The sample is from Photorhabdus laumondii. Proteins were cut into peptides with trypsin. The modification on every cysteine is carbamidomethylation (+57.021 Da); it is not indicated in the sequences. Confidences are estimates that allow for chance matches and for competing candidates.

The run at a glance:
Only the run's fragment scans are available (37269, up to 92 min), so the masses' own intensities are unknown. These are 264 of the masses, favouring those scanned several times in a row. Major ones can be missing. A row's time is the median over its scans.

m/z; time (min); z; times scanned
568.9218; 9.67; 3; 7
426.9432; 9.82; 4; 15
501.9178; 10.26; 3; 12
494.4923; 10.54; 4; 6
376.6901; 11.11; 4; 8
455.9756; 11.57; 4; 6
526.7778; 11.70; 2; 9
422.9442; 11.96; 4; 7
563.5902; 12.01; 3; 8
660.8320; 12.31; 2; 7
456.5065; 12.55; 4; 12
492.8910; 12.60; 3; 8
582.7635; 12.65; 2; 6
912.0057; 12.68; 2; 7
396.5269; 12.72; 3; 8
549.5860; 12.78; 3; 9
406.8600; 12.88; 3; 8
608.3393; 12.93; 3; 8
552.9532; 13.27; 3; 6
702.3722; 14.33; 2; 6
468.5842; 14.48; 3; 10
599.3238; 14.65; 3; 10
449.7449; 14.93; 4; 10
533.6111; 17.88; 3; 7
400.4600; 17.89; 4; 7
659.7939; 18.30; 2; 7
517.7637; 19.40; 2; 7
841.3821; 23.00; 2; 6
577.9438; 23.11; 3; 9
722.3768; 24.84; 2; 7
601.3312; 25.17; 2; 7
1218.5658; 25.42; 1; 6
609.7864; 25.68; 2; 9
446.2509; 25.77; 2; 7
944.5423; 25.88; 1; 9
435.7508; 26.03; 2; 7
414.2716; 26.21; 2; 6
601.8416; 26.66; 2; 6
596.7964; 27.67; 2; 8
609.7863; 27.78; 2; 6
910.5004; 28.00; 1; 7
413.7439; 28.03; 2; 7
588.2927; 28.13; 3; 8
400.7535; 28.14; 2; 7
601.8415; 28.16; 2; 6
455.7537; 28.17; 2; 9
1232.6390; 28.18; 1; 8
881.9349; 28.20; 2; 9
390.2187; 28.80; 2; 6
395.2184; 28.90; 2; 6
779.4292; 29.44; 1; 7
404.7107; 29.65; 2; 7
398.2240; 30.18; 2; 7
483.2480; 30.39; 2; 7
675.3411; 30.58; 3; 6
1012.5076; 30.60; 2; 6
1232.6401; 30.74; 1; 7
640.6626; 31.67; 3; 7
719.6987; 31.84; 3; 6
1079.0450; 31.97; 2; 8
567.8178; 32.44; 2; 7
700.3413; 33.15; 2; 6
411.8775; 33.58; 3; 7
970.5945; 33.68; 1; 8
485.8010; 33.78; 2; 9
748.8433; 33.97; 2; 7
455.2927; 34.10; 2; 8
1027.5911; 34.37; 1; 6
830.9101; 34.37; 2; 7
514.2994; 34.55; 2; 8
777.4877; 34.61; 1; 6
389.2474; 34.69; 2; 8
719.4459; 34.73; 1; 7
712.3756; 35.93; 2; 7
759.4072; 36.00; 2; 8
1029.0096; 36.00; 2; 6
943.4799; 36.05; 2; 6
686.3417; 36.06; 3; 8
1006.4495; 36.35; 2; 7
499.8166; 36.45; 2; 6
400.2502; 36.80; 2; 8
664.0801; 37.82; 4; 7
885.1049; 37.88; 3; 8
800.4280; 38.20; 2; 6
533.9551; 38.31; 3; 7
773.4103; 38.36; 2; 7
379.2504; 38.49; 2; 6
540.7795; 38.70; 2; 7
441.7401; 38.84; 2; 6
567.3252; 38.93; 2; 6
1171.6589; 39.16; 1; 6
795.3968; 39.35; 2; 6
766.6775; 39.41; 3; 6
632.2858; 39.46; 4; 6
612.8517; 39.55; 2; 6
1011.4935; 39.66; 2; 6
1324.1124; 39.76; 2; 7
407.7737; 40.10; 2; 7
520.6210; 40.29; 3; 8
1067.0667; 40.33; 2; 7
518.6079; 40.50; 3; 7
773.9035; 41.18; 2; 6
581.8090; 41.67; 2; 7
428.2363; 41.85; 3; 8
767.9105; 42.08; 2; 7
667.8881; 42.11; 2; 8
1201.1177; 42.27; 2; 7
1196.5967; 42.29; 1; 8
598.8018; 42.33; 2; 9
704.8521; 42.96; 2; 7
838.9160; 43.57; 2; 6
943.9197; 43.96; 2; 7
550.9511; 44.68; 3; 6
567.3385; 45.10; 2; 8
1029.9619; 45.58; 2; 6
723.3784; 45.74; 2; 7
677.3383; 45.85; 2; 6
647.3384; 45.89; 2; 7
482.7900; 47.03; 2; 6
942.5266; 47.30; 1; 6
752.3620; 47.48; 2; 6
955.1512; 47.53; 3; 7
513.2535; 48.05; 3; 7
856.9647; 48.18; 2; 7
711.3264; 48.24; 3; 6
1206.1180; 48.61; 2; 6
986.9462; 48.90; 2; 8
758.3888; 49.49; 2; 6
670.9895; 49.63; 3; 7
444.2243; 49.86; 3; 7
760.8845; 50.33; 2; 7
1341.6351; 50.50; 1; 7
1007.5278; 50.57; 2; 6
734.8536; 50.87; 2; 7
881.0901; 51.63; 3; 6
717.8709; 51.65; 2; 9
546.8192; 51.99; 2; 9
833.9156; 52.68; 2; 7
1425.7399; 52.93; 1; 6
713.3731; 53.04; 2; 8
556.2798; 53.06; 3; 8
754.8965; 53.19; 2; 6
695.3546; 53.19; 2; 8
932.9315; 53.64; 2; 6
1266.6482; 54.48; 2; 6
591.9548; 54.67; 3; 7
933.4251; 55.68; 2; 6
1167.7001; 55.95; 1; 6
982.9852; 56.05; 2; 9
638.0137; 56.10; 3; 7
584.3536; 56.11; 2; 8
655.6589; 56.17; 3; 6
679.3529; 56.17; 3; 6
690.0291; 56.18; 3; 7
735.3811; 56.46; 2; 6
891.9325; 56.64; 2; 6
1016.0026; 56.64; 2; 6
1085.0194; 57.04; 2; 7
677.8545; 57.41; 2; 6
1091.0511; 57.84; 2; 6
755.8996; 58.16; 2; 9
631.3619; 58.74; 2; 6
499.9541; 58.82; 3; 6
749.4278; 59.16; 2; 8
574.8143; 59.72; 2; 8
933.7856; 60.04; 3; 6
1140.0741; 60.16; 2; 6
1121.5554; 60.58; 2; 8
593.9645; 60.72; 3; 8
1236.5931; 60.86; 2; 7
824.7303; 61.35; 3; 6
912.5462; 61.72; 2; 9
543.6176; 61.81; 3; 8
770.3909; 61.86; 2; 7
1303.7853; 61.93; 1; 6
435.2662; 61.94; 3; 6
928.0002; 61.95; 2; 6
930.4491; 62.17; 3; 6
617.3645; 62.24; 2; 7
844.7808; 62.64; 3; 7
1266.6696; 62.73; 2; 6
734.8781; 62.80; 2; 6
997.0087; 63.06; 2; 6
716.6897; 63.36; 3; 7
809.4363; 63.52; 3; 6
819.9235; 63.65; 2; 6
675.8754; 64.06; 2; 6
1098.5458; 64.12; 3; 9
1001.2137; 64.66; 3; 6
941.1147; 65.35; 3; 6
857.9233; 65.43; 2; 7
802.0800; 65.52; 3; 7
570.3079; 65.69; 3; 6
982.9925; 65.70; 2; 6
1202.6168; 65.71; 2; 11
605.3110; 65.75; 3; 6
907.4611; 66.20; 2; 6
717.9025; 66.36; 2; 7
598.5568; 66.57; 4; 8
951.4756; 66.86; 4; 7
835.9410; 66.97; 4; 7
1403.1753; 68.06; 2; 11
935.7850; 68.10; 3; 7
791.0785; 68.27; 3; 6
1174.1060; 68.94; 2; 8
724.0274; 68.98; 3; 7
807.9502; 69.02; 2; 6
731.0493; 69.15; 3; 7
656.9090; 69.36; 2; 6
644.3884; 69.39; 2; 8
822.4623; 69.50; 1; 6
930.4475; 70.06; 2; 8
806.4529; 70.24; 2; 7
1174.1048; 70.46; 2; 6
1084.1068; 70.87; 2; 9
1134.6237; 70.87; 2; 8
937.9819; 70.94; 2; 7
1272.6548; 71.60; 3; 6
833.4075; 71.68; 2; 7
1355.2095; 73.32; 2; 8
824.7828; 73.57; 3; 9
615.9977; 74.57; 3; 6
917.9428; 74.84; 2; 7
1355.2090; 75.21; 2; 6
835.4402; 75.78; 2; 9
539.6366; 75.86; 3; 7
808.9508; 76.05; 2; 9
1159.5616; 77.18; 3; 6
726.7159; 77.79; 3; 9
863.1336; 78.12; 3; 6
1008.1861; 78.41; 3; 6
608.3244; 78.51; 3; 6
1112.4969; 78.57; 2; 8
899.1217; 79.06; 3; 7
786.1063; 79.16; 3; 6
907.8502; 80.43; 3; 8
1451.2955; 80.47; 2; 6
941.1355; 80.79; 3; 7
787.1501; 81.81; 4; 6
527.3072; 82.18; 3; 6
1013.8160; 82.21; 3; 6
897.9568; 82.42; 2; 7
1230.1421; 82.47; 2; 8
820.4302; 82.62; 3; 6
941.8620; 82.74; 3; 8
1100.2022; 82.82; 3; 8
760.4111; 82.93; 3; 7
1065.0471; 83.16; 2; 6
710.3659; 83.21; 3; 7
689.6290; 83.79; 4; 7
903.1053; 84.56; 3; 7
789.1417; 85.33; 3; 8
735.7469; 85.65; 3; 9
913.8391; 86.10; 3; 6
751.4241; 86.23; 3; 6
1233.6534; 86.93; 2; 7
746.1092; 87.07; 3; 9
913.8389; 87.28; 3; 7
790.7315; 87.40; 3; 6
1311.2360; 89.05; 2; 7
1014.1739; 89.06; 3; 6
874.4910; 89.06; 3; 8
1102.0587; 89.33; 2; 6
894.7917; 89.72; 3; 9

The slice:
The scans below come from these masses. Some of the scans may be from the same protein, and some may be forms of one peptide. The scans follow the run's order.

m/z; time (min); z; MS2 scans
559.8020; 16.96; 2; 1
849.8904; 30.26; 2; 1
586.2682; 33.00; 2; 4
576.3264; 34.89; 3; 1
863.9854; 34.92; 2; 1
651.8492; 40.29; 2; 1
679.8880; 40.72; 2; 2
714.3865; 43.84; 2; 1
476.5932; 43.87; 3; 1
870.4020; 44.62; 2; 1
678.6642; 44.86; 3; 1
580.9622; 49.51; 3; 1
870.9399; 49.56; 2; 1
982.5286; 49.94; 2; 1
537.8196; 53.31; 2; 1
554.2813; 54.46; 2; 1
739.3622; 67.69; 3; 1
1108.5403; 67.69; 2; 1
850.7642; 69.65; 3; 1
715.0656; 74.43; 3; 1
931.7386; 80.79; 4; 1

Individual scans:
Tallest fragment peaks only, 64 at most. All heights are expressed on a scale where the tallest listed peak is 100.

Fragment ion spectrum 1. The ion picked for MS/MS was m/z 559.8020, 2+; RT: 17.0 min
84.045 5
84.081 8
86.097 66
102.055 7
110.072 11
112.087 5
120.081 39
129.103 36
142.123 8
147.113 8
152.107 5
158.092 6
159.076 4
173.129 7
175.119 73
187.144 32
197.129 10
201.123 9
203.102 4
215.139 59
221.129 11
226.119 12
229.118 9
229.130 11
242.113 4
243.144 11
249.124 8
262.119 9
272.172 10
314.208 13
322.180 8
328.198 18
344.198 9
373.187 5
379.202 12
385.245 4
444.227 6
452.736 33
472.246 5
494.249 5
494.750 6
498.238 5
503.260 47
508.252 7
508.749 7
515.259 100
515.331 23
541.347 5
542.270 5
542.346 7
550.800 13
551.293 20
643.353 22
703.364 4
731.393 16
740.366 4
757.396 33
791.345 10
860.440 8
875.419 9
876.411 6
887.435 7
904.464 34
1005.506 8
Labelled peaks: y(1) = 175.119, y(4) = 515.259, y(5) = 643.353, y(5)^2+ = 322.180, y(6) = 757.396, y(6)^2+ = 379.202, y(7) = 904.464, y(7)^2+ = 452.736, y(8) = 1005.506, y(8)^2+ = 503.260, b(2) = 215.139, y(1)-NH3 = 158.092, y(6)-NH3 = 740.366, y(7)-NH3 = 887.435, y(7)-NH3^2+ = 444.227, y(8)-NH3^2+ = 494.750, b(2)-H2O = 197.129, b(3)-H2O = 344.198, a(2) = 187.144, precursor-H2O^2+ = 550.800, precursor-NH3^2+ = 551.293, int TF-CO = 221.129, int PQ = 226.119, int NK = 243.144, int TF = 249.124, int FN = 262.119, Q-NH3 immonium = 84.045, K-NH3 immonium = 84.081, L/I immonium = 86.097, R-NH3 immonium = 112.087, F immonium = 120.081
Likeliest peptide: LTFNKPQDR [99%]
Protein: RNA polymerase-associated protein RapA (rapA, Q7N8V1)

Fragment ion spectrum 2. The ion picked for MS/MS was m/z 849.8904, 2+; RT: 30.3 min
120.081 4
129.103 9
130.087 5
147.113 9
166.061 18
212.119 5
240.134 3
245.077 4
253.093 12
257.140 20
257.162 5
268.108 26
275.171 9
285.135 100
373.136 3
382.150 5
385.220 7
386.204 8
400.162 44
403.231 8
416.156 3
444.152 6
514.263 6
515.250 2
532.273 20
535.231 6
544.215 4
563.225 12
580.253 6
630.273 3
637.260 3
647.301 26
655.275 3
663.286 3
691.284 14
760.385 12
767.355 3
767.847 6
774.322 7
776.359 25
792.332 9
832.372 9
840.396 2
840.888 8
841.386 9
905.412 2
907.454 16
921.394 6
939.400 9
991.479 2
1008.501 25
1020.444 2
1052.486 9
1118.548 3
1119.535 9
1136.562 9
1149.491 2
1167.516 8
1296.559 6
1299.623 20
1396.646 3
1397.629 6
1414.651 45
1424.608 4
Labelled peaks: y(1) = 147.113, y(2) = 275.171, y(3) = 403.231, y(4) = 532.273, y(5) = 647.301, y(6) = 760.385, y(7) = 907.454, y(8) = 1008.501, y(9) = 1136.562, y(10) = 1299.623, y(11) = 1414.651, y(12)^2+ = 776.359, b(2) = 285.135, b(3) = 400.162, b(4) = 563.225, b(5) = 691.284, b(6) = 792.332, b(7) = 939.400, b(8) = 1052.486, b(9) = 1167.516, b(10) = 1296.559, b(11) = 1424.608, y(1)-H2O = 129.103, y(1)-NH3 = 130.087, y(2)-H2O = 257.162, y(3)-H2O = 385.220, y(3)-NH3 = 386.204, y(4)-H2O = 514.263, y(4)-NH3 = 515.250, y(5)-NH3 = 630.273, y(8)-NH3 = 991.479, y(9)-H2O = 1118.548, y(9)-NH3 = 1119.535, y(11)-H2O = 1396.646, y(11)-NH3 = 1397.629, y(12)-H2O^2+ = 767.355, b(3)-H2O = 382.150, b(6)-H2O = 774.322, b(7)-H2O = 921.394, a(2) = 257.140, a(4) = 535.231, a(5) = 663.286, precursor-H2O^2+ = 840.888, precursor-NH3^2+ = 841.386, int DE = 245.077, int HD = 253.093, int DEQ = 373.136, int HDY = 416.156, int HDYQ = 544.215, F immonium = 120.081, y(12)-H2O^2+ iso1 = 767.847
Likeliest peptide: FHDYQTFIDEQQK [99%]
Protein: RNA polymerase-associated protein RapA (rapA, Q7N8V1)

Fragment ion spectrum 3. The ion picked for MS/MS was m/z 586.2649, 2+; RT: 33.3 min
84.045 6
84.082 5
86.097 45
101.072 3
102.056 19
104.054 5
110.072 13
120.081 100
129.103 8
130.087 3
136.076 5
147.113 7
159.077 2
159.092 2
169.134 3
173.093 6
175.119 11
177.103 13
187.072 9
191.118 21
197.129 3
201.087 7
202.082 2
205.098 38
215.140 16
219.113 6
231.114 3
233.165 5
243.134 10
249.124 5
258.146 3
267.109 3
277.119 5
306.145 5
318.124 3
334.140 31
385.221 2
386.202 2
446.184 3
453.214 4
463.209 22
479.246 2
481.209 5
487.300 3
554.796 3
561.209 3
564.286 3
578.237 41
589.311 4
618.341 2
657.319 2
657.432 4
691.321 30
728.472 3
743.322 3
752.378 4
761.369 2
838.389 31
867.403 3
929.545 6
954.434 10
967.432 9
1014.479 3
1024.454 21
Labelled peaks: y(1) = 175.119, y(3) = 463.209, y(4) = 578.237, y(5) = 691.321, y(6) = 838.389, y(7) = 967.432, y(8) = 1024.454, b(2) = 205.098, b(3) = 334.140, b(4) = 481.209, y(2)-NH3 = 318.124, y(3)-NH3 = 446.184, y(4)-NH3 = 561.209, a(2) = 177.103, a(3) = 306.145, a(4) = 453.214, int GE-CO = 159.077, int GE = 187.072, int EF-CO = 249.124, int EF = 277.119, E-H2O immonium = 84.045, L/I immonium = 86.097, Q immonium = 101.072, E immonium = 102.056, F immonium = 120.081
Likeliest peptide: FGEFIDQCR [99%]
Protein: RNA polymerase-associated protein RapA (rapA, Q7N8V1)

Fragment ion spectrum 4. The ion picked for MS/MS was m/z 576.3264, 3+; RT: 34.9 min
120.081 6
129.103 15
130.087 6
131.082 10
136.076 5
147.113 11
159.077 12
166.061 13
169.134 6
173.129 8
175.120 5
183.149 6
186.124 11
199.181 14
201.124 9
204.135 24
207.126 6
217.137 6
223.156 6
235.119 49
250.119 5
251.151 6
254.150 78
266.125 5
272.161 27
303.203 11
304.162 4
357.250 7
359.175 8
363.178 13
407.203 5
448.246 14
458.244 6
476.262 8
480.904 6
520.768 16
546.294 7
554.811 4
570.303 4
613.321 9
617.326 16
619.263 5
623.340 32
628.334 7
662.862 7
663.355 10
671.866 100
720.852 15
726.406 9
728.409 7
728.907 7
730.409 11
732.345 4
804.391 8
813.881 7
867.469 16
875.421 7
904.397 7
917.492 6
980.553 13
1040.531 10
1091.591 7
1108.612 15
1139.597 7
Labelled peaks: y(1) = 147.113, y(2) = 204.135, y(3) = 303.203, y(5) = 546.294, y(6) = 617.326, y(7) = 730.409, y(8) = 867.469, y(9) = 980.553, y(10) = 1108.612, y(10)^2+ = 554.811, y(11)^2+ = 623.340, y(12)^2+ = 671.866, y(13)^2+ = 728.409, b(2) = 159.077, b(3) = 272.161, y(1)-H2O = 129.103, y(1)-NH3 = 130.087, y(2)-H2O = 186.124, y(10)-NH3 = 1091.591, y(12)-H2O^2+ = 662.862, y(12)-NH3^2+ = 663.355, b(3)-H2O = 254.150, a(2) = 131.082, int SL-CO = 173.129, int SL = 201.124, int PH-CO = 207.126, int LH-CO = 223.156, int PH = 235.119, int LH = 251.151, int HQ = 266.125, int PHQ = 363.178, int IPHQ = 476.262, int PHQLH = 613.321, int PHQLHI = 726.406, y(13)^2+ iso1 = 728.907
Likeliest peptide: ASLIPHQLHIANEVGK [99%]
Protein: RNA polymerase-associated protein RapA (rapA, Q7N8V1)

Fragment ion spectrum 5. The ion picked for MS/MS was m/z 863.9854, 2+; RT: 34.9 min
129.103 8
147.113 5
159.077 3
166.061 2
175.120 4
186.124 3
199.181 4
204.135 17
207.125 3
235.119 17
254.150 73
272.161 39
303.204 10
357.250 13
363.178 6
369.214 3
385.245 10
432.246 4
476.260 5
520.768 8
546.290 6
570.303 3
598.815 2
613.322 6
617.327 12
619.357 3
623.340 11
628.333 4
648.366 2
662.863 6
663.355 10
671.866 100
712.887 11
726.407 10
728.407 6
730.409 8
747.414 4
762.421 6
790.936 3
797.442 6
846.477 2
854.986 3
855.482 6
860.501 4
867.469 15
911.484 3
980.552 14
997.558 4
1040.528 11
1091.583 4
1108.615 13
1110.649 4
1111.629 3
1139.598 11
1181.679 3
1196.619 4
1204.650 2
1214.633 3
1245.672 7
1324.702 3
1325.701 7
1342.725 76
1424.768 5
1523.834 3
Same neutral mass as scan 4, at another charge and at about the same time. The peaks in common include that scan's y(6), y(7), y(8), y(9), y(10), y(11)^2+, y(12)^2+ and y(13)^2+.
Labelled peaks: y(1) = 147.113, y(2) = 204.135, y(3) = 303.204, y(4) = 432.246, y(5) = 546.290, y(6) = 617.327, y(7) = 730.409, y(8) = 867.469, y(9) = 980.552, y(10) = 1108.615, y(11) = 1245.672, y(11)^2+ = 623.340, y(12) = 1342.725, y(12)^2+ = 671.866, y(13)^2+ = 728.407, b(2) = 159.077, b(3) = 272.161, b(4) = 385.245, b(6) = 619.357, b(7) = 747.414, b(8) = 860.501, b(9) = 997.558, b(10) = 1110.649, b(11) = 1181.679, b(12)^2+ = 648.366, b(13) = 1424.768, b(13)^2+ = 712.887, b(14) = 1523.834, b(14)^2+ = 762.421, b(15)^2+ = 790.936, y(1)-H2O = 129.103, y(2)-H2O = 186.124, y(10)-NH3 = 1091.583, y(12)-NH3 = 1325.701, y(12)-H2O^2+ = 662.863, y(12)-NH3^2+ = 663.355, b(3)-H2O = 254.150, a(4) = 357.250, precursor-H2O^2+ = 854.986, int PH-CO = 207.125, int PH = 235.119, int PHQ = 363.178, int IPHQ = 476.260, int PHQLH = 613.322, int PHQLHI = 726.407, precursor-H2O^2+ iso1 = 855.482
Likeliest peptide: ASLIPHQLHIANEVGK [99%]
Protein: RNA polymerase-associated protein RapA (rapA, Q7N8V1)

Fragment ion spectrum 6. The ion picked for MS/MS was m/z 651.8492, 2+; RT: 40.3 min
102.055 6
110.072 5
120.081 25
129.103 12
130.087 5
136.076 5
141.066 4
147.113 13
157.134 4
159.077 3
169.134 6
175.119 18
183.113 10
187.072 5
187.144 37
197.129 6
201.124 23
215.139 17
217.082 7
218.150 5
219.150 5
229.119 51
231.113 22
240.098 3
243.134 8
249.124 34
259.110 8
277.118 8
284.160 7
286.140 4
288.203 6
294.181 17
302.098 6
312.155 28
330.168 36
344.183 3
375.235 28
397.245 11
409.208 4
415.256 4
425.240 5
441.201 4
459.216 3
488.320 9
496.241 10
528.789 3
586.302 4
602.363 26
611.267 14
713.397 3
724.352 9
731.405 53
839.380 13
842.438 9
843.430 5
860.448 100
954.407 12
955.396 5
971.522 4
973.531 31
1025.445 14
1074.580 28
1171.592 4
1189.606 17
Labelled peaks: y(1) = 175.119, y(2) = 288.203, y(3) = 375.235, y(4) = 488.320, y(5) = 602.363, y(6) = 731.405, y(7) = 860.448, y(8) = 973.531, y(9) = 1074.580, y(10) = 1189.606, b(2) = 229.119, b(3) = 330.168, y(6)-H2O = 713.397, y(7)-H2O = 842.438, y(9)-H2O^2+ = 528.789, y(10)-H2O = 1171.592, y(10)-H2O^2+ = 586.302, b(3)-H2O = 312.155, b(4)-H2O = 425.240, a(2) = 201.124, int TL-CO = 187.144, int TL-H2O = 197.129, int TL = 215.139, int DT = 217.082, int LE = 243.134, int TLE = 344.183, int DTLE = 459.216, E immonium = 102.055, y(7)-H2O iso1 = 843.430
Likeliest peptide: LDTLEENISLR [99%]
Protein: RNA polymerase-associated protein RapA (rapA, Q7N8V1)

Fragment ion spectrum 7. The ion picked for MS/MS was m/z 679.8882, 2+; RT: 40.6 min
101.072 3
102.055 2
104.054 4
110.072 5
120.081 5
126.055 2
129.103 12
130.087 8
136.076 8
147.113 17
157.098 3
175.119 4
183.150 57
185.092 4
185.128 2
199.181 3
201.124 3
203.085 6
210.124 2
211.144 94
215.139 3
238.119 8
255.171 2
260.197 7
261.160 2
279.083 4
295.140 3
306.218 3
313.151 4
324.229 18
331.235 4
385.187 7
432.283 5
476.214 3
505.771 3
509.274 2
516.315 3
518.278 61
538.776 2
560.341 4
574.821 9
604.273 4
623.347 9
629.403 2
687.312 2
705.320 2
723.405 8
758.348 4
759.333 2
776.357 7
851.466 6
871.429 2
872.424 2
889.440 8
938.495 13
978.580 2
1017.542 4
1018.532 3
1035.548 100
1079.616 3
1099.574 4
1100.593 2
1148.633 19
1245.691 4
Labelled peaks: y(1) = 147.113, y(2) = 260.197, y(3) = 331.235, y(4) = 432.283, y(5) = 560.341, y(6) = 723.405, y(7) = 851.466, y(8) = 938.495, y(9) = 1035.548, y(9)^2+ = 518.278, y(10) = 1148.633, y(10)^2+ = 574.821, y(11) = 1245.691, y(11)^2+ = 623.347, b(2) = 211.144, b(3) = 324.229, b(10) = 1099.574, y(1)-H2O = 129.103, y(1)-NH3 = 130.087, y(9)-H2O = 1017.542, y(9)-H2O^2+ = 509.274, b(3)-H2O = 306.218, a(2) = 183.150, int PS-CO = 157.098, int PS = 185.092, int AI = 185.128, int PSQ-H2O = 295.140, int PSQ = 313.151, int PSQY = 476.214, int PSQYQ = 604.273, int PSQYQT = 705.320, Q immonium = 101.072, Y immonium = 136.076, y(9)-H2O iso1 = 1018.532, b(10) iso1 = 1100.593
Likeliest peptide: LPLPSQYQTAIK [99%]
Protein: RNA polymerase-associated protein RapA (rapA, Q7N8V1)

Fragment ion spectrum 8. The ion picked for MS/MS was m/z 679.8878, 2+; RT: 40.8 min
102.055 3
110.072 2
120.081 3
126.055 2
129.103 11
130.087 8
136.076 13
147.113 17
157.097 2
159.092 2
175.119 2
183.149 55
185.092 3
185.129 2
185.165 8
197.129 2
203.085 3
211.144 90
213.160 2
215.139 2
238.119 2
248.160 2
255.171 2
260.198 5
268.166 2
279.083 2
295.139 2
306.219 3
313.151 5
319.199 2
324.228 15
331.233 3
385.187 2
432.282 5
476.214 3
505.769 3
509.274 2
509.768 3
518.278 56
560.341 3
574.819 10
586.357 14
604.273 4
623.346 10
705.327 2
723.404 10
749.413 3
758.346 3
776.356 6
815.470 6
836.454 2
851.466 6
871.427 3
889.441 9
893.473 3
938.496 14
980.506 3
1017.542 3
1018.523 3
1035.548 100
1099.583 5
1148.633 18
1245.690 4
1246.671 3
Same precursor as scan 7 and at about the same time. The peaks in common include scan 7's y(7), y(8), y(9), y(9)^2+, y(10), y(10)^2+, y(11) and y(11)^2+.
Labelled peaks: y(1) = 147.113, y(2) = 260.198, y(3) = 331.233, y(4) = 432.282, y(5) = 560.341, y(6) = 723.404, y(7) = 851.466, y(8) = 938.496, y(9) = 1035.548, y(9)^2+ = 518.278, y(10) = 1148.633, y(10)^2+ = 574.819, y(11) = 1245.690, y(11)^2+ = 623.346, b(2) = 211.144, b(3) = 324.228, b(10) = 1099.583, y(1)-H2O = 129.103, y(1)-NH3 = 130.087, y(9)-H2O = 1017.542, y(9)-NH3 = 1018.523, y(9)-H2O^2+ = 509.274, y(9)-NH3^2+ = 509.768, b(3)-H2O = 306.219, a(2) = 183.149, int PS-CO = 157.097, int PS = 185.092, int AI = 185.129, int PSQ-H2O = 295.139, int PSQ = 313.151, int PSQY = 476.214, int PSQYQ = 604.273, int PSQYQT = 705.327, Y immonium = 136.076
Likeliest peptide: LPLPSQYQTAIK [99%]
Protein: RNA polymerase-associated protein RapA (rapA, Q7N8V1)

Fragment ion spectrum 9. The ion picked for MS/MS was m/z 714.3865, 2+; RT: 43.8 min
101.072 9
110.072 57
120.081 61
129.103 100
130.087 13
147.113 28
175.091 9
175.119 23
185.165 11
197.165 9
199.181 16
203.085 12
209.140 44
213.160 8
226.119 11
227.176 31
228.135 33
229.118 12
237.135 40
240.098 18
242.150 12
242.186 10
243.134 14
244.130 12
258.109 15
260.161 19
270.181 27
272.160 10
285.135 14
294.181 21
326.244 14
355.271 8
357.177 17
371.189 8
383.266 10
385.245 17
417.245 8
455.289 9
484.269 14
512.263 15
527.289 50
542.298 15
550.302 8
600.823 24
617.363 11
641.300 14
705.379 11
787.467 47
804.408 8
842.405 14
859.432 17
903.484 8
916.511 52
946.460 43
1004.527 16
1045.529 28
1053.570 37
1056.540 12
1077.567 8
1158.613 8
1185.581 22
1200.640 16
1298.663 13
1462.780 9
Labelled peaks: y(1) = 175.119, y(3) = 417.245, y(5) = 617.363, y(7) = 787.467, y(8) = 916.511, y(9) = 1053.570, y(9)^2+ = 527.289, y(10) = 1200.640, y(10)^2+ = 600.823, b(3) = 228.135, b(5) = 512.263, b(6) = 641.300, a(2) = 101.072, a(5) = 484.269, precursor-H2O^2+ = 705.379, H immonium = 110.072, F immonium = 120.081
Likeliest peptide: GAVFHEGLSLIER [99%]
Protein: RNA polymerase-associated protein RapA (rapA, Q7N8V1)
Looks chimeric with: HVVVDKPFTITVEQAESLK/3 at m/z 714.06, with y(1) = 147.113, b(2) = 237.135, b(5) = 550.302, y(7) = 804.408, y(8) = 903.484, y(9) = 1004.527, y(13) = 1462.780

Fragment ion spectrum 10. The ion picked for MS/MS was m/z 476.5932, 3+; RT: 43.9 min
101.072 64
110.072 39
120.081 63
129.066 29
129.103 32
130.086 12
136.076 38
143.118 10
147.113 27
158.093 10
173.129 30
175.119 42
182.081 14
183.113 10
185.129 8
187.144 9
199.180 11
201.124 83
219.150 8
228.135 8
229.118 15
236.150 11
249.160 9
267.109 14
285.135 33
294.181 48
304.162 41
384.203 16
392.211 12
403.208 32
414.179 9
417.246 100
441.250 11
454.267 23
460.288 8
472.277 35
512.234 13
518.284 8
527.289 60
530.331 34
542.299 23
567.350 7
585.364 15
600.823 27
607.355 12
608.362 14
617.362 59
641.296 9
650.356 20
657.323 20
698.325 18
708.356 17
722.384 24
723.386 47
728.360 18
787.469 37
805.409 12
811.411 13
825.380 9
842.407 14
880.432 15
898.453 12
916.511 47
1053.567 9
The same neutral mass as scan 9, in a different charge state and at about the same time. Recurring here: that scan's y(1), y(3), y(5), y(7), y(8), y(9), y(9)^2+ and y(10)^2+.
Labelled peaks: y(1) = 175.119, y(2) = 304.162, y(3) = 417.246, y(4) = 530.331, y(5) = 617.362, y(7) = 787.469, y(8) = 916.511, y(9) = 1053.567, y(9)^2+ = 527.289, y(10)^2+ = 600.823, y(11)^2+ = 650.356, b(2) = 129.066, b(3) = 228.135, b(7) = 698.325, b(8) = 811.411, y(1)-NH3 = 158.093, y(9)-H2O^2+ = 518.284, b(9)-H2O = 880.432, a(2) = 101.072, int LS-CO = 173.129, int LS-H2O = 183.113, int LS = 201.124, int HE = 267.109, int FH = 285.135, int VFH = 384.203, int FHE = 414.179, H immonium = 110.072, F immonium = 120.081
Likeliest peptide: GAVFHEGLSLIER [99%]
Protein: RNA polymerase-associated protein RapA (rapA, Q7N8V1)

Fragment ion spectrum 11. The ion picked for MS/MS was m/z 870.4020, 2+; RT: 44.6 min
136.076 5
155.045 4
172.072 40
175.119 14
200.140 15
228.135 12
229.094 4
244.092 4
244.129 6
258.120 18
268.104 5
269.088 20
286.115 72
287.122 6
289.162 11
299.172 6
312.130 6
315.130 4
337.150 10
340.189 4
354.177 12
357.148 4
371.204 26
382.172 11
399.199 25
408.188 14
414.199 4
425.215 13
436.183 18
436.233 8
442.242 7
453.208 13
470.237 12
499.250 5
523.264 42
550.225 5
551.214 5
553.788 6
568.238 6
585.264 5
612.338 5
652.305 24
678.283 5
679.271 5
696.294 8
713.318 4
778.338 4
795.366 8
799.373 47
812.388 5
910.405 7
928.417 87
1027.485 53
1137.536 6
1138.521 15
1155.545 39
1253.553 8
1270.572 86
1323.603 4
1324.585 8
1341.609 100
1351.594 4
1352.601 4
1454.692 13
Labelled peaks: y(1) = 175.119, y(2) = 289.162, y(3) = 436.233, y(4) = 523.264, y(5) = 652.305, y(6) = 799.373, y(7) = 928.417, y(8) = 1027.485, y(9) = 1155.545, y(10) = 1270.572, y(11) = 1341.609, y(12) = 1454.692, b(2) = 172.072, b(3) = 286.115, b(4) = 399.199, b(5) = 470.237, b(6) = 585.264, b(7) = 713.318, b(8) = 812.388, y(7)-H2O = 910.405, y(9)-H2O = 1137.536, y(9)-NH3 = 1138.521, y(10)-NH3 = 1253.553, y(11)-H2O = 1323.603, y(11)-NH3 = 1324.585, b(2)-NH3 = 155.045, b(3)-H2O = 268.104, b(3)-NH3 = 269.088, b(4)-NH3 = 382.172, b(5)-NH3 = 453.208, b(6)-NH3 = 568.238, b(7)-NH3 = 696.294, b(8)-NH3 = 795.366, a(3) = 258.120, a(4) = 371.204, a(5) = 442.242, int NL-CO = 200.140, int NL = 228.135, int NN = 229.094, int DQ = 244.092, int NLA = 299.172, int ADQ = 315.130, int NLAD = 414.199, b(3) iso1 = 287.122
Likeliest peptide: GNNLADQVEFESFNR [99%]
Protein: RNA polymerase-associated protein RapA (rapA, Q7N8V1)

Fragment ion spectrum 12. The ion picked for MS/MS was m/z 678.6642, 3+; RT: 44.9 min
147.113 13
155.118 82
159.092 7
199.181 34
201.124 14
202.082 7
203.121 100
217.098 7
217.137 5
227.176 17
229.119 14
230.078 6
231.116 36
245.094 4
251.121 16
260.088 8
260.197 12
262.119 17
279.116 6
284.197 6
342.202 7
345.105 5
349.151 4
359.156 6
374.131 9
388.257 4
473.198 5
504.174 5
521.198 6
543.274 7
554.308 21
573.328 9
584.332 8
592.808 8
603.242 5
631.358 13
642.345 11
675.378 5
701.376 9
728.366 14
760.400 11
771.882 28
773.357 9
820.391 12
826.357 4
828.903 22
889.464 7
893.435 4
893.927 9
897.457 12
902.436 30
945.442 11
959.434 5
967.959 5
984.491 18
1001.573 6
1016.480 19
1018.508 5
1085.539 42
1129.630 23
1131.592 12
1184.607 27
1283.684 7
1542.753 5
Labelled peaks: y(1) = 147.113, y(2) = 260.197, y(3) = 388.257, y(5) = 631.358, y(6) = 760.400, y(7) = 897.457, y(8) = 984.491, y(9) = 1085.539, y(9)^2+ = 543.274, y(10) = 1184.607, y(10)^2+ = 592.808, y(11) = 1283.684, y(11)^2+ = 642.345, y(13)^2+ = 728.366, y(14) = 1542.753, y(14)^2+ = 771.882, y(15)^2+ = 828.903, y(16)^2+ = 902.436, y(17)^2+ = 967.959, b(2) = 231.116, y(15)-NH3^2+ = 820.391, y(16)-H2O^2+ = 893.435, y(16)-NH3^2+ = 893.927, a(2) = 203.121, int VT = 201.124, int NS = 202.082, int MF-CO = 251.121, int SGD = 260.088, int FN = 262.119, int MF = 279.116, int FNS = 349.151, int SGDV = 359.156, int NSGD = 374.131, W immonium = 159.092
Likeliest peptide: VMFNSGDVVTSHEGWQLK [99%]
Protein: RNA polymerase-associated protein RapA (rapA, Q7N8V1)

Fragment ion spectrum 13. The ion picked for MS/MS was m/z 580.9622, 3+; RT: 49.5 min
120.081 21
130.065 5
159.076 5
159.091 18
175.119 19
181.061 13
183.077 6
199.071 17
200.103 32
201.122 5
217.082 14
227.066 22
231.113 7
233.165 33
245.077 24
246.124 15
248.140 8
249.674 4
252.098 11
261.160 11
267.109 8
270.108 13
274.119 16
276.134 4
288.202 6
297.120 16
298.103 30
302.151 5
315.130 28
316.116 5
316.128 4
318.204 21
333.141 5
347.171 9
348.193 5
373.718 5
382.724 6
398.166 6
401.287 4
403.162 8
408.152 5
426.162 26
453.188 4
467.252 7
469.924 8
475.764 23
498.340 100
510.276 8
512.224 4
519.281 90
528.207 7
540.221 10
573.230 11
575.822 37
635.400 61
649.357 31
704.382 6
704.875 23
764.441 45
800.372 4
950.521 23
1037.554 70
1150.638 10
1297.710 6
Labelled peaks: y(1) = 175.119, y(2) = 288.202, y(3) = 401.287, y(4) = 498.340, y(4)^2+ = 249.674, y(5) = 635.400, y(5)^2+ = 318.204, y(6) = 764.441, y(6)^2+ = 382.724, y(7) = 950.521, y(7)^2+ = 475.764, y(8) = 1037.554, y(8)^2+ = 519.281, y(9) = 1150.638, y(9)^2+ = 575.822, y(10) = 1297.710, y(10)^2+ = 649.357, b(2) = 245.077, b(3) = 316.116, y(6)-H2O^2+ = 373.718, y(7)-NH3^2+ = 467.252, y(8)-H2O^2+ = 510.276, y(11)-H2O^2+ = 704.382, y(11)-NH3^2+ = 704.875, b(2)-H2O = 227.066, b(3)-H2O = 298.103, b(4)-H2O = 426.162, b(5)-H2O = 573.230, a(2) = 217.082, int AQ = 200.103, int IS = 201.122, int FI-CO = 233.165, int SW-CO = 246.124, int QF-CO = 248.140, int FI = 261.160, int EH = 267.109, int SW = 274.119, int QF = 276.134, int DAQ = 315.130, int WE = 316.128, int AQF = 347.171, int FIS = 348.193, int SWE = 403.162, int WEH = 453.188, int SWEH = 540.221, F immonium = 120.081, W immonium = 159.091
Likeliest peptide: EDAQFISWEHPIIR [99%]
Protein: RNA polymerase-associated protein RapA (rapA, Q7N8V1)

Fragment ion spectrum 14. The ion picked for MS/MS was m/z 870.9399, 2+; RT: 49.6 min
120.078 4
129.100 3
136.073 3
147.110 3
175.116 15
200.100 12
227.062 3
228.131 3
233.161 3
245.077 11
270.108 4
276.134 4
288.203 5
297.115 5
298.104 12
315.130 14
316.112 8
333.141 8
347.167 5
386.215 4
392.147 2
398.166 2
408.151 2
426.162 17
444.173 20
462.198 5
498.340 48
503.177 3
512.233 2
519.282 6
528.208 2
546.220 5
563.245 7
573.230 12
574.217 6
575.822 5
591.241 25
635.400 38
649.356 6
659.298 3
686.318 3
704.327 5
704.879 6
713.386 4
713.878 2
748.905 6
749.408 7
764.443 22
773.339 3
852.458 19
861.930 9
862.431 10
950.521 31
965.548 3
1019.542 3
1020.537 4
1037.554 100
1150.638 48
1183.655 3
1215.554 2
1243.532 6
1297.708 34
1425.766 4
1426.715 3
The same neutral mass as scan 13, at another charge and at about the same time. Shared peaks include that scan's y(6), y(7), y(8), y(8)^2+, y(9), y(9)^2+, y(10) and y(10)^2+.
Labelled peaks: y(2) = 288.203, y(4) = 498.340, y(5) = 635.400, y(6) = 764.443, y(7) = 950.521, y(8) = 1037.554, y(8)^2+ = 519.282, y(9) = 1150.638, y(9)^2+ = 575.822, y(10) = 1297.708, y(10)^2+ = 649.356, y(11) = 1425.766, y(11)^2+ = 713.386, y(12)^2+ = 748.905, b(2) = 245.077, b(3) = 316.112, b(4) = 444.173, b(5) = 591.241, b(6) = 704.327, b(10) = 1243.532, y(8)-H2O = 1019.542, y(11)-NH3^2+ = 704.879, b(3)-H2O = 298.104, b(4)-H2O = 426.162, b(5)-H2O = 573.230, b(5)-NH3 = 574.217, b(6)-H2O = 686.318, a(5) = 563.245, a(10) = 1215.554, precursor-H2O^2+ = 861.930, precursor-NH3^2+ = 862.431, int AQ = 200.100, int QF = 276.134, int DAQ = 315.130, int AQF = 347.167, int DAQF = 462.198, y(11)^2+ iso1 = 713.878, y(12)^2+ iso1 = 749.408
Likeliest peptide: EDAQFISWEHPIIR [99%]
Protein: RNA polymerase-associated protein RapA (rapA, Q7N8V1)

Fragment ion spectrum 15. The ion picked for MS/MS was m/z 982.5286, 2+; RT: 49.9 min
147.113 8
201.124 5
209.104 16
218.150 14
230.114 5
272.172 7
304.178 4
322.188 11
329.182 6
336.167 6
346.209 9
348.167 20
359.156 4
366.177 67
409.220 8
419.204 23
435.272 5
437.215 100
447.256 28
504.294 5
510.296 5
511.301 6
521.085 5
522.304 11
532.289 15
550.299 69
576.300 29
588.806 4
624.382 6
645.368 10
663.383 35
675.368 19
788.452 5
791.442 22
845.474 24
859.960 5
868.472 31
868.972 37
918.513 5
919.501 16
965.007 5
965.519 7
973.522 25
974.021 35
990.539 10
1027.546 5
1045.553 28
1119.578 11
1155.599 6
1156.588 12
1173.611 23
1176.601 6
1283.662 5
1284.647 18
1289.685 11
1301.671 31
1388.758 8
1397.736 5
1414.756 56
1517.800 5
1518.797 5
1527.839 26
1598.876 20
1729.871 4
Labelled peaks: y(1) = 147.113, y(2) = 218.150, y(3) = 346.209, y(4) = 447.256, y(5) = 576.300, y(6) = 675.368, y(7) = 788.452, y(8) = 845.474, y(10) = 1045.553, y(11) = 1173.611, y(12) = 1301.671, y(13) = 1414.756, y(14) = 1527.839, y(15) = 1598.876, y(16)^2+ = 868.472, b(3) = 366.177, b(4) = 437.215, b(5) = 550.299, b(6) = 663.383, b(7) = 791.442, b(8) = 919.501, b(9) = 990.539, b(10) = 1119.578, b(11) = 1176.601, b(11)^2+ = 588.806, b(12) = 1289.685, b(13) = 1388.758, b(14) = 1517.800, y(3)-NH3 = 329.182, y(10)-H2O = 1027.546, y(11)-H2O = 1155.599, y(11)-NH3 = 1156.588, y(12)-H2O = 1283.662, y(12)-NH3 = 1284.647, y(13)-NH3 = 1397.736, y(16)-NH3^2+ = 859.960, b(3)-H2O = 348.167, b(4)-H2O = 419.204, b(5)-H2O = 532.289, b(16)-NH3 = 1729.871, a(2) = 201.124, a(4) = 409.220, a(5) = 522.304, precursor-H2O^2+ = 973.522, precursor-NH3^2+ = 974.021, int HA = 209.104, int TQ = 230.114, int HAI = 322.188, int ETQ = 359.156, int HAIL = 435.272, y(16)^2+ iso1 = 868.972, b(14) iso1 = 1518.797
Likeliest peptide: EVHAILQQAEGLVETQAK [99%]
Protein: RNA polymerase-associated protein RapA (rapA, Q7N8V1)

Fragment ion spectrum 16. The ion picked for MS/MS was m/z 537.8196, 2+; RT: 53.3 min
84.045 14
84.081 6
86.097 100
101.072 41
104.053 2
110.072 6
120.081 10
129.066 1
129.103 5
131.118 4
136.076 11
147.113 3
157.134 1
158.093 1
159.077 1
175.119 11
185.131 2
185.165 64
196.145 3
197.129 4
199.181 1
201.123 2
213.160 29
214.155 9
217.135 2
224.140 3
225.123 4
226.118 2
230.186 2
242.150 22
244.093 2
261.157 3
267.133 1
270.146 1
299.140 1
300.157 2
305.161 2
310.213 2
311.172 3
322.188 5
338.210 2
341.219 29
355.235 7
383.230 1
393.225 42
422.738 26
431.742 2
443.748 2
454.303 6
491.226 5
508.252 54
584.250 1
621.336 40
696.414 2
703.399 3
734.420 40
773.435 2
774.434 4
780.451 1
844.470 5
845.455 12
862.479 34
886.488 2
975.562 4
Labelled peaks: no ion series assigned
Likeliest peptide: none found

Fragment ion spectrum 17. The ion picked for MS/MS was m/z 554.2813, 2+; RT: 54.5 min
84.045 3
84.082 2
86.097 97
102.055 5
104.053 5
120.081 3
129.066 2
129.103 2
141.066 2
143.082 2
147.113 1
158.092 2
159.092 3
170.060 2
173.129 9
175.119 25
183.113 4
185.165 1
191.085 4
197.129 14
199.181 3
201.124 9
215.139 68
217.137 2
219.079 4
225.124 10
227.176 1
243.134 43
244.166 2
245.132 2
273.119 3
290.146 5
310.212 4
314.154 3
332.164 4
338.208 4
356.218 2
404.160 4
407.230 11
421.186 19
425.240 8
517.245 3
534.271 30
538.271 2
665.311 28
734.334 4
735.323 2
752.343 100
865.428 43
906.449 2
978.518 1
Labelled peaks: y(1) = 175.119, y(2) = 290.146, y(3) = 421.186, y(4) = 534.271, y(5) = 665.311, y(6) = 752.343, y(7) = 865.428, y(8) = 978.518, b(2) = 243.134, b(3) = 356.218, y(1)-NH3 = 158.092, y(2)-NH3 = 273.119, y(3)-NH3 = 404.160, y(4)-NH3 = 517.245, y(6)-H2O = 734.334, y(6)-NH3 = 735.323, b(2)-H2O = 225.124, b(3)-H2O = 338.208, b(4)-H2O = 425.240, a(1) = 102.055, a(2) = 215.139, int IS-CO = 173.129, int IS-H2O = 183.113, int SM-CO = 191.085, int LI-CO = 199.181, int IS = 201.124, int ML-CO = 217.137, int SM = 219.079, int LI = 227.176, int ML = 245.132, int ISM-H2O = 314.154, int ISM = 332.164, E-H2O immonium = 84.045, L/I immonium = 86.097, M immonium = 104.053
Likeliest peptide: ELISMLMDR [99%]
Protein: RNA polymerase-associated protein RapA (rapA, Q7N8V1)

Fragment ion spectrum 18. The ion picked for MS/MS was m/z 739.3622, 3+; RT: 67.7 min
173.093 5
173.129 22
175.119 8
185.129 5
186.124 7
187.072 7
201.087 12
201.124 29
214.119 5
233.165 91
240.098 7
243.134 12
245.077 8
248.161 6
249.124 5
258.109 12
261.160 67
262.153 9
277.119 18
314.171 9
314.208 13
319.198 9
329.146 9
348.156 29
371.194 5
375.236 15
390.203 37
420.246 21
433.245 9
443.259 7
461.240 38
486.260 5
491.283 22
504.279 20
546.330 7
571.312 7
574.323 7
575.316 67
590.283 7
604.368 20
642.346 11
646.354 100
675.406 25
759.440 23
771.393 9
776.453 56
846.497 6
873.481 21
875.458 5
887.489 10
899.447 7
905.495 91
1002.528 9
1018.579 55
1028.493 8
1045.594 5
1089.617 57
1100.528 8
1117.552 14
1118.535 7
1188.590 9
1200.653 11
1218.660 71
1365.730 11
Labelled peaks: y(1) = 175.119, y(2) = 262.153, y(3) = 375.236, y(4) = 504.279, y(5) = 575.316, y(6) = 646.354, y(7) = 759.440, y(8) = 873.481, y(9) = 1002.528, y(10) = 1117.552, y(11) = 1188.590, b(2) = 201.124, b(3) = 314.208, b(5) = 571.312, b(6) = 642.346, b(7) = 771.393, b(8) = 899.447, b(9) = 1028.493, y(10)-NH3 = 1100.528, a(2) = 173.129, int AEL = 314.171, int EQA = 329.146, int IEQ = 371.194
Likeliest peptide: SLIEQAEQEADENLAAELSR [99%]
Protein: RNA polymerase-associated protein RapA (rapA, Q7N8V1)
Looks chimeric with: IFEALETALATATK/2 at m/z 739.91, with y(2) = 248.161, b(2) = 261.160, y(3) = 319.198, b(3) = 390.203, y(4) = 420.246, b(4) = 461.240, y(5) = 491.283, b(5) = 574.323, y(6) = 604.368, y(7) = 675.406, y(8) = 776.453, b(8) = 875.458, y(9) = 905.495, y(10) = 1018.579, y(11) = 1089.617, y(12) = 1218.660, y(13) = 1365.730

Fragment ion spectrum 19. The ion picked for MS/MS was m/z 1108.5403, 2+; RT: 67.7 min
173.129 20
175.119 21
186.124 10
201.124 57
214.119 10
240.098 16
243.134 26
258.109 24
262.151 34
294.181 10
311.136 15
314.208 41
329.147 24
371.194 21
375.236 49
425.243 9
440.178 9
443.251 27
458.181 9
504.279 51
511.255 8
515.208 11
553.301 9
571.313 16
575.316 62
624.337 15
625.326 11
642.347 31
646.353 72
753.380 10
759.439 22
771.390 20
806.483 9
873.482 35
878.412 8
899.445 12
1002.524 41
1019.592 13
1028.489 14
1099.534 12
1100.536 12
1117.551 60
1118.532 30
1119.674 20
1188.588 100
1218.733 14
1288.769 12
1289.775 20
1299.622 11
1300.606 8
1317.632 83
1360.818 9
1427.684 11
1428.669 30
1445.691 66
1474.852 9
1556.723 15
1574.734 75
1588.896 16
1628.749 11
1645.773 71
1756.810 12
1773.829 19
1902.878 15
Same neutral mass as scan 18, at another charge and at about the same time. Recurring here: that scan's y(4), y(5), y(6), y(7), y(8), y(9), y(10) and y(11).
Labelled peaks: y(1) = 175.119, y(2) = 262.151, y(3) = 375.236, y(4) = 504.279, y(5) = 575.316, y(6) = 646.353, y(7) = 759.439, y(8) = 873.482, y(9) = 1002.524, y(10) = 1117.551, y(11) = 1188.588, y(12) = 1317.632, y(13) = 1445.691, y(14) = 1574.734, y(15) = 1645.773, y(16) = 1773.829, y(17) = 1902.878, b(2) = 201.124, b(3) = 314.208, b(4) = 443.251, b(5) = 571.313, b(6) = 642.347, b(7) = 771.390, b(8) = 899.445, b(9) = 1028.489, b(10) = 1099.534, y(12)-H2O = 1299.622, y(12)-NH3 = 1300.606, y(13)-H2O = 1427.684, y(13)-NH3 = 1428.669, y(14)-H2O = 1556.723, y(15)-NH3 = 1628.749, y(16)-NH3 = 1756.810, y(16)-H2O^2+ = 878.412, b(4)-H2O = 425.243, b(5)-H2O = 553.301, b(6)-H2O = 624.337, b(6)-NH3 = 625.326, b(7)-H2O = 753.380, a(2) = 173.129, int EQ-H2O = 240.098, int IE = 243.134, int EQ = 258.109, int EQA-H2O = 311.136, int EQA = 329.147, int IEQ = 371.194, b(10) iso1 = 1100.536
Likeliest peptide: SLIEQAEQEADENLAAELSR [99%]
Protein: RNA polymerase-associated protein RapA (rapA, Q7N8V1)

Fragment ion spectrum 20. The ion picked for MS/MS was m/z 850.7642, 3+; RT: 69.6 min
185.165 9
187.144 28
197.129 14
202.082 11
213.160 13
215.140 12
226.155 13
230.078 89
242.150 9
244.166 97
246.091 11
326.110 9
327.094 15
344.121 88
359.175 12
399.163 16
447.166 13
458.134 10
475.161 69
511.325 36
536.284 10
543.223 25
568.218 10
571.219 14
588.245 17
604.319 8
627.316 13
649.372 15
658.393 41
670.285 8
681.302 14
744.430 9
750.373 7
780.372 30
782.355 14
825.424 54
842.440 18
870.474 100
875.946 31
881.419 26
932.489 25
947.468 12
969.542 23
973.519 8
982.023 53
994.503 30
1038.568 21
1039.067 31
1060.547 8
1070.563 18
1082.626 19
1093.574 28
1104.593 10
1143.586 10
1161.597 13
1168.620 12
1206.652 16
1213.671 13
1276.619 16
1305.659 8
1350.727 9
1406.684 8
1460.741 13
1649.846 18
Labelled peaks: y(2) = 244.166, y(5) = 511.325, y(6) = 658.393, y(8) = 870.474, y(9) = 969.542, y(10) = 1082.626, y(11) = 1213.671, y(12) = 1350.727, y(15) = 1649.846, y(15)^2+ = 825.424, y(16)^2+ = 875.946, y(17)^2+ = 932.489, y(18)^2+ = 982.023, y(19)^2+ = 1038.568, b(2) = 230.078, b(3) = 344.121, b(4) = 475.161, b(5) = 588.245, y(2)-H2O = 226.155, y(18)-NH3^2+ = 973.519, b(3)-H2O = 326.110, b(3)-NH3 = 327.094, b(4)-NH3 = 458.134, b(5)-NH3 = 571.219, b(6)-NH3 = 670.285, a(2) = 202.082, a(4) = 447.166, int IV-CO = 185.165, int LT-CO = 187.144, int VP = 197.129, int IV = 213.160, int LT = 215.140, int NM = 246.091, int NMI = 359.175, int PSDHM = 568.218, int PDFPGL = 627.316, int PSDHML = 681.302, y(19)^2+ iso1 = 1039.067
Likeliest peptide: NDNMIVLTPSDHMLVPDFPGLPK [99%]
Protein: RNA polymerase-associated protein RapA (rapA, Q7N8V1)

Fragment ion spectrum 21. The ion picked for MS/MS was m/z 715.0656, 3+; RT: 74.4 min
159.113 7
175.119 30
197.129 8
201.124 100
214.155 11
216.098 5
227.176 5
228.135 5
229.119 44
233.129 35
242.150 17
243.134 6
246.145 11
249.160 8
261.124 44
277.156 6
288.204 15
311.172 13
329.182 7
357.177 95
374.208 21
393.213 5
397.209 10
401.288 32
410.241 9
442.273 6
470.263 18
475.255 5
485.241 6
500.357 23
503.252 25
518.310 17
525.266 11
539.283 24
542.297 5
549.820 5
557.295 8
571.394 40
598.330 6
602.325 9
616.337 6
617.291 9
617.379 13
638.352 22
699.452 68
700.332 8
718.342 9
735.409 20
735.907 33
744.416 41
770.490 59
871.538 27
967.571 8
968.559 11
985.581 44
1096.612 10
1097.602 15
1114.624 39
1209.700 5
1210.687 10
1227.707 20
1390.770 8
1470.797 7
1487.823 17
Labelled peaks: y(1) = 175.119, y(2) = 288.204, y(3) = 401.288, y(4) = 500.357, y(5) = 571.394, y(6) = 699.452, y(7) = 770.490, y(8) = 871.538, y(9) = 985.581, y(10) = 1114.624, y(11) = 1227.707, y(12) = 1390.770, y(13) = 1487.823, y(13)^2+ = 744.416, b(2) = 229.119, b(3) = 357.177, b(4) = 470.263, b(5) = 557.295, y(9)-H2O = 967.571, y(9)-NH3 = 968.559, y(10)-H2O = 1096.612, y(10)-NH3 = 1097.602, y(11)-H2O = 1209.700, y(11)-NH3 = 1210.687, y(13)-NH3 = 1470.797, y(13)-NH3^2+ = 735.907, b(5)-H2O = 539.283, b(6)-H2O = 638.352, b(7)-H2O = 735.409, a(2) = 201.124, a(3) = 329.182, a(4) = 442.273, int VP = 197.129, int IQ-CO = 214.155, int NT = 216.098, int LI = 227.176, int PY-CO = 233.129, int IQ = 242.150, int LE = 243.134, int YL-CO = 249.160, int PY = 261.124, int YL = 277.156, int PYL = 374.208, int PYLE = 503.252, int PYLEN = 617.291, int PYLENT = 718.342
Likeliest peptide: DIQISVPYLENTAQAVLIR [99%]
Protein: RNA polymerase-associated protein RapA (rapA, Q7N8V1)

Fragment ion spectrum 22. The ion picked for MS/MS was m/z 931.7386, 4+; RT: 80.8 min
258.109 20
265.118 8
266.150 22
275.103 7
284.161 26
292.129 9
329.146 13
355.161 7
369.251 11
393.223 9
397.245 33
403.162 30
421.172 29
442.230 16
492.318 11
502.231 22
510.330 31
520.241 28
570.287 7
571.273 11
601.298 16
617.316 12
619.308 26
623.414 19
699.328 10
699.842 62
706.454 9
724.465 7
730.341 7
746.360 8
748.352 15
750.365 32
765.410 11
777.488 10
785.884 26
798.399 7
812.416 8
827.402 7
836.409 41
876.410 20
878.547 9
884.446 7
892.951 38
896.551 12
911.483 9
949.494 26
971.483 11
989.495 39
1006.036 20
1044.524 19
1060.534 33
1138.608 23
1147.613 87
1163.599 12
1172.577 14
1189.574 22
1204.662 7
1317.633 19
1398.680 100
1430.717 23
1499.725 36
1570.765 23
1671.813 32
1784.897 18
Labelled peaks: y(3) = 393.223, y(5) = 617.316, y(6) = 746.360, y(9) = 1044.524, y(10) = 1172.577, y(12) = 1398.680, y(12)^2+ = 699.842, y(13) = 1499.725, y(13)^2+ = 750.365, y(14) = 1570.765, y(14)^2+ = 785.884, y(15) = 1671.813, y(15)^2+ = 836.409, y(16) = 1784.897, y(16)^2+ = 892.951, y(17)^2+ = 949.494, y(18)^2+ = 1006.036, y(21)^2+ = 1147.613, y(21)^3+ = 765.410, b(3) = 421.172, b(4) = 520.241, b(5) = 619.308, b(6) = 748.352, b(7) = 876.410, b(8) = 989.495, b(9) = 1060.534, b(10) = 1189.574, b(11) = 1317.633, b(12) = 1430.717, y(15)-H2O^2+ = 827.402, y(21)-H2O^2+ = 1138.608, b(2)-H2O = 275.103, b(3)-H2O = 403.162, b(4)-H2O = 502.231, b(5)-H2O = 601.298, b(6)-H2O = 730.341, b(8)-H2O = 971.483, a(2) = 265.118, int EQ = 258.109, int PSV-H2O = 266.150, int PSV = 284.161, int YQ = 292.129, int AEQ = 329.146, int PEQ = 355.161, int IPSV = 397.245, int EQLA = 442.230, int PSVLL = 510.330, int PSVLLL = 623.414
Likeliest peptide: EYQVVEQLAEQIPSVLLLTATPEQLGQESHFAR [99%]
Protein: RNA polymerase-associated protein RapA (rapA, Q7N8V1)

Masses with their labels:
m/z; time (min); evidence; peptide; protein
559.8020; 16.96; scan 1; LTFNKPQDR; rapA
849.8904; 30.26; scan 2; FHDYQTFIDEQQK; rapA
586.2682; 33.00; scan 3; FGEFIDQCR; rapA
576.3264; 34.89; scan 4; ASLIPHQLHIANEVGK; rapA
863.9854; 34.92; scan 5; ASLIPHQLHIANEVGK; rapA
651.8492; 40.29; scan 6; LDTLEENISLR; rapA
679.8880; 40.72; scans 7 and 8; LPLPSQYQTAIK; rapA
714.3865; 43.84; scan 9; GAVFHEGLSLIER; rapA
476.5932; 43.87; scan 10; GAVFHEGLSLIER; rapA
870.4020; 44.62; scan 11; GNNLADQVEFESFNR; rapA
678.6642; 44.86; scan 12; VMFNSGDVVTSHEGWQLK; rapA
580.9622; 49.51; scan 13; EDAQFISWEHPIIR; rapA
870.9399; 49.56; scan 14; EDAQFISWEHPIIR; rapA
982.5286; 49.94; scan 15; EVHAILQQAEGLVETQAK; rapA
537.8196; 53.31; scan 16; no label; -
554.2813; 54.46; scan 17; ELISMLMDR; rapA
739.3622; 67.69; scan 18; SLIEQAEQEADENLAAELSR; rapA
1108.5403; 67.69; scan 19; SLIEQAEQEADENLAAELSR; rapA
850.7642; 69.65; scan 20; NDNMIVLTPSDHMLVPDFPGLPK; rapA
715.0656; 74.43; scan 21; DIQISVPYLENTAQAVLIR; rapA
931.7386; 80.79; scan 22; EYQVVEQLAEQIPSVLLLTATPEQLGQESHFAR; rapA

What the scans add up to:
- Scans 1, 2, 3, 4, 5, 6, 7, 8, 9, 10, 11, 12, 13, 14, 15, 17, 18, 19, 20, 21 and 22: 16 peptides of RNA polymerase-associated protein RapA (rapA, Q7N8V1). These scans cover residues 53-70, 88-98, 106-114, 152-167, 295-327, 336-348, 402-410, 438-449, 531-543, 605-623, 665-673, 736-758, 774-787, 851-865 and 885-922 of its 970 residues.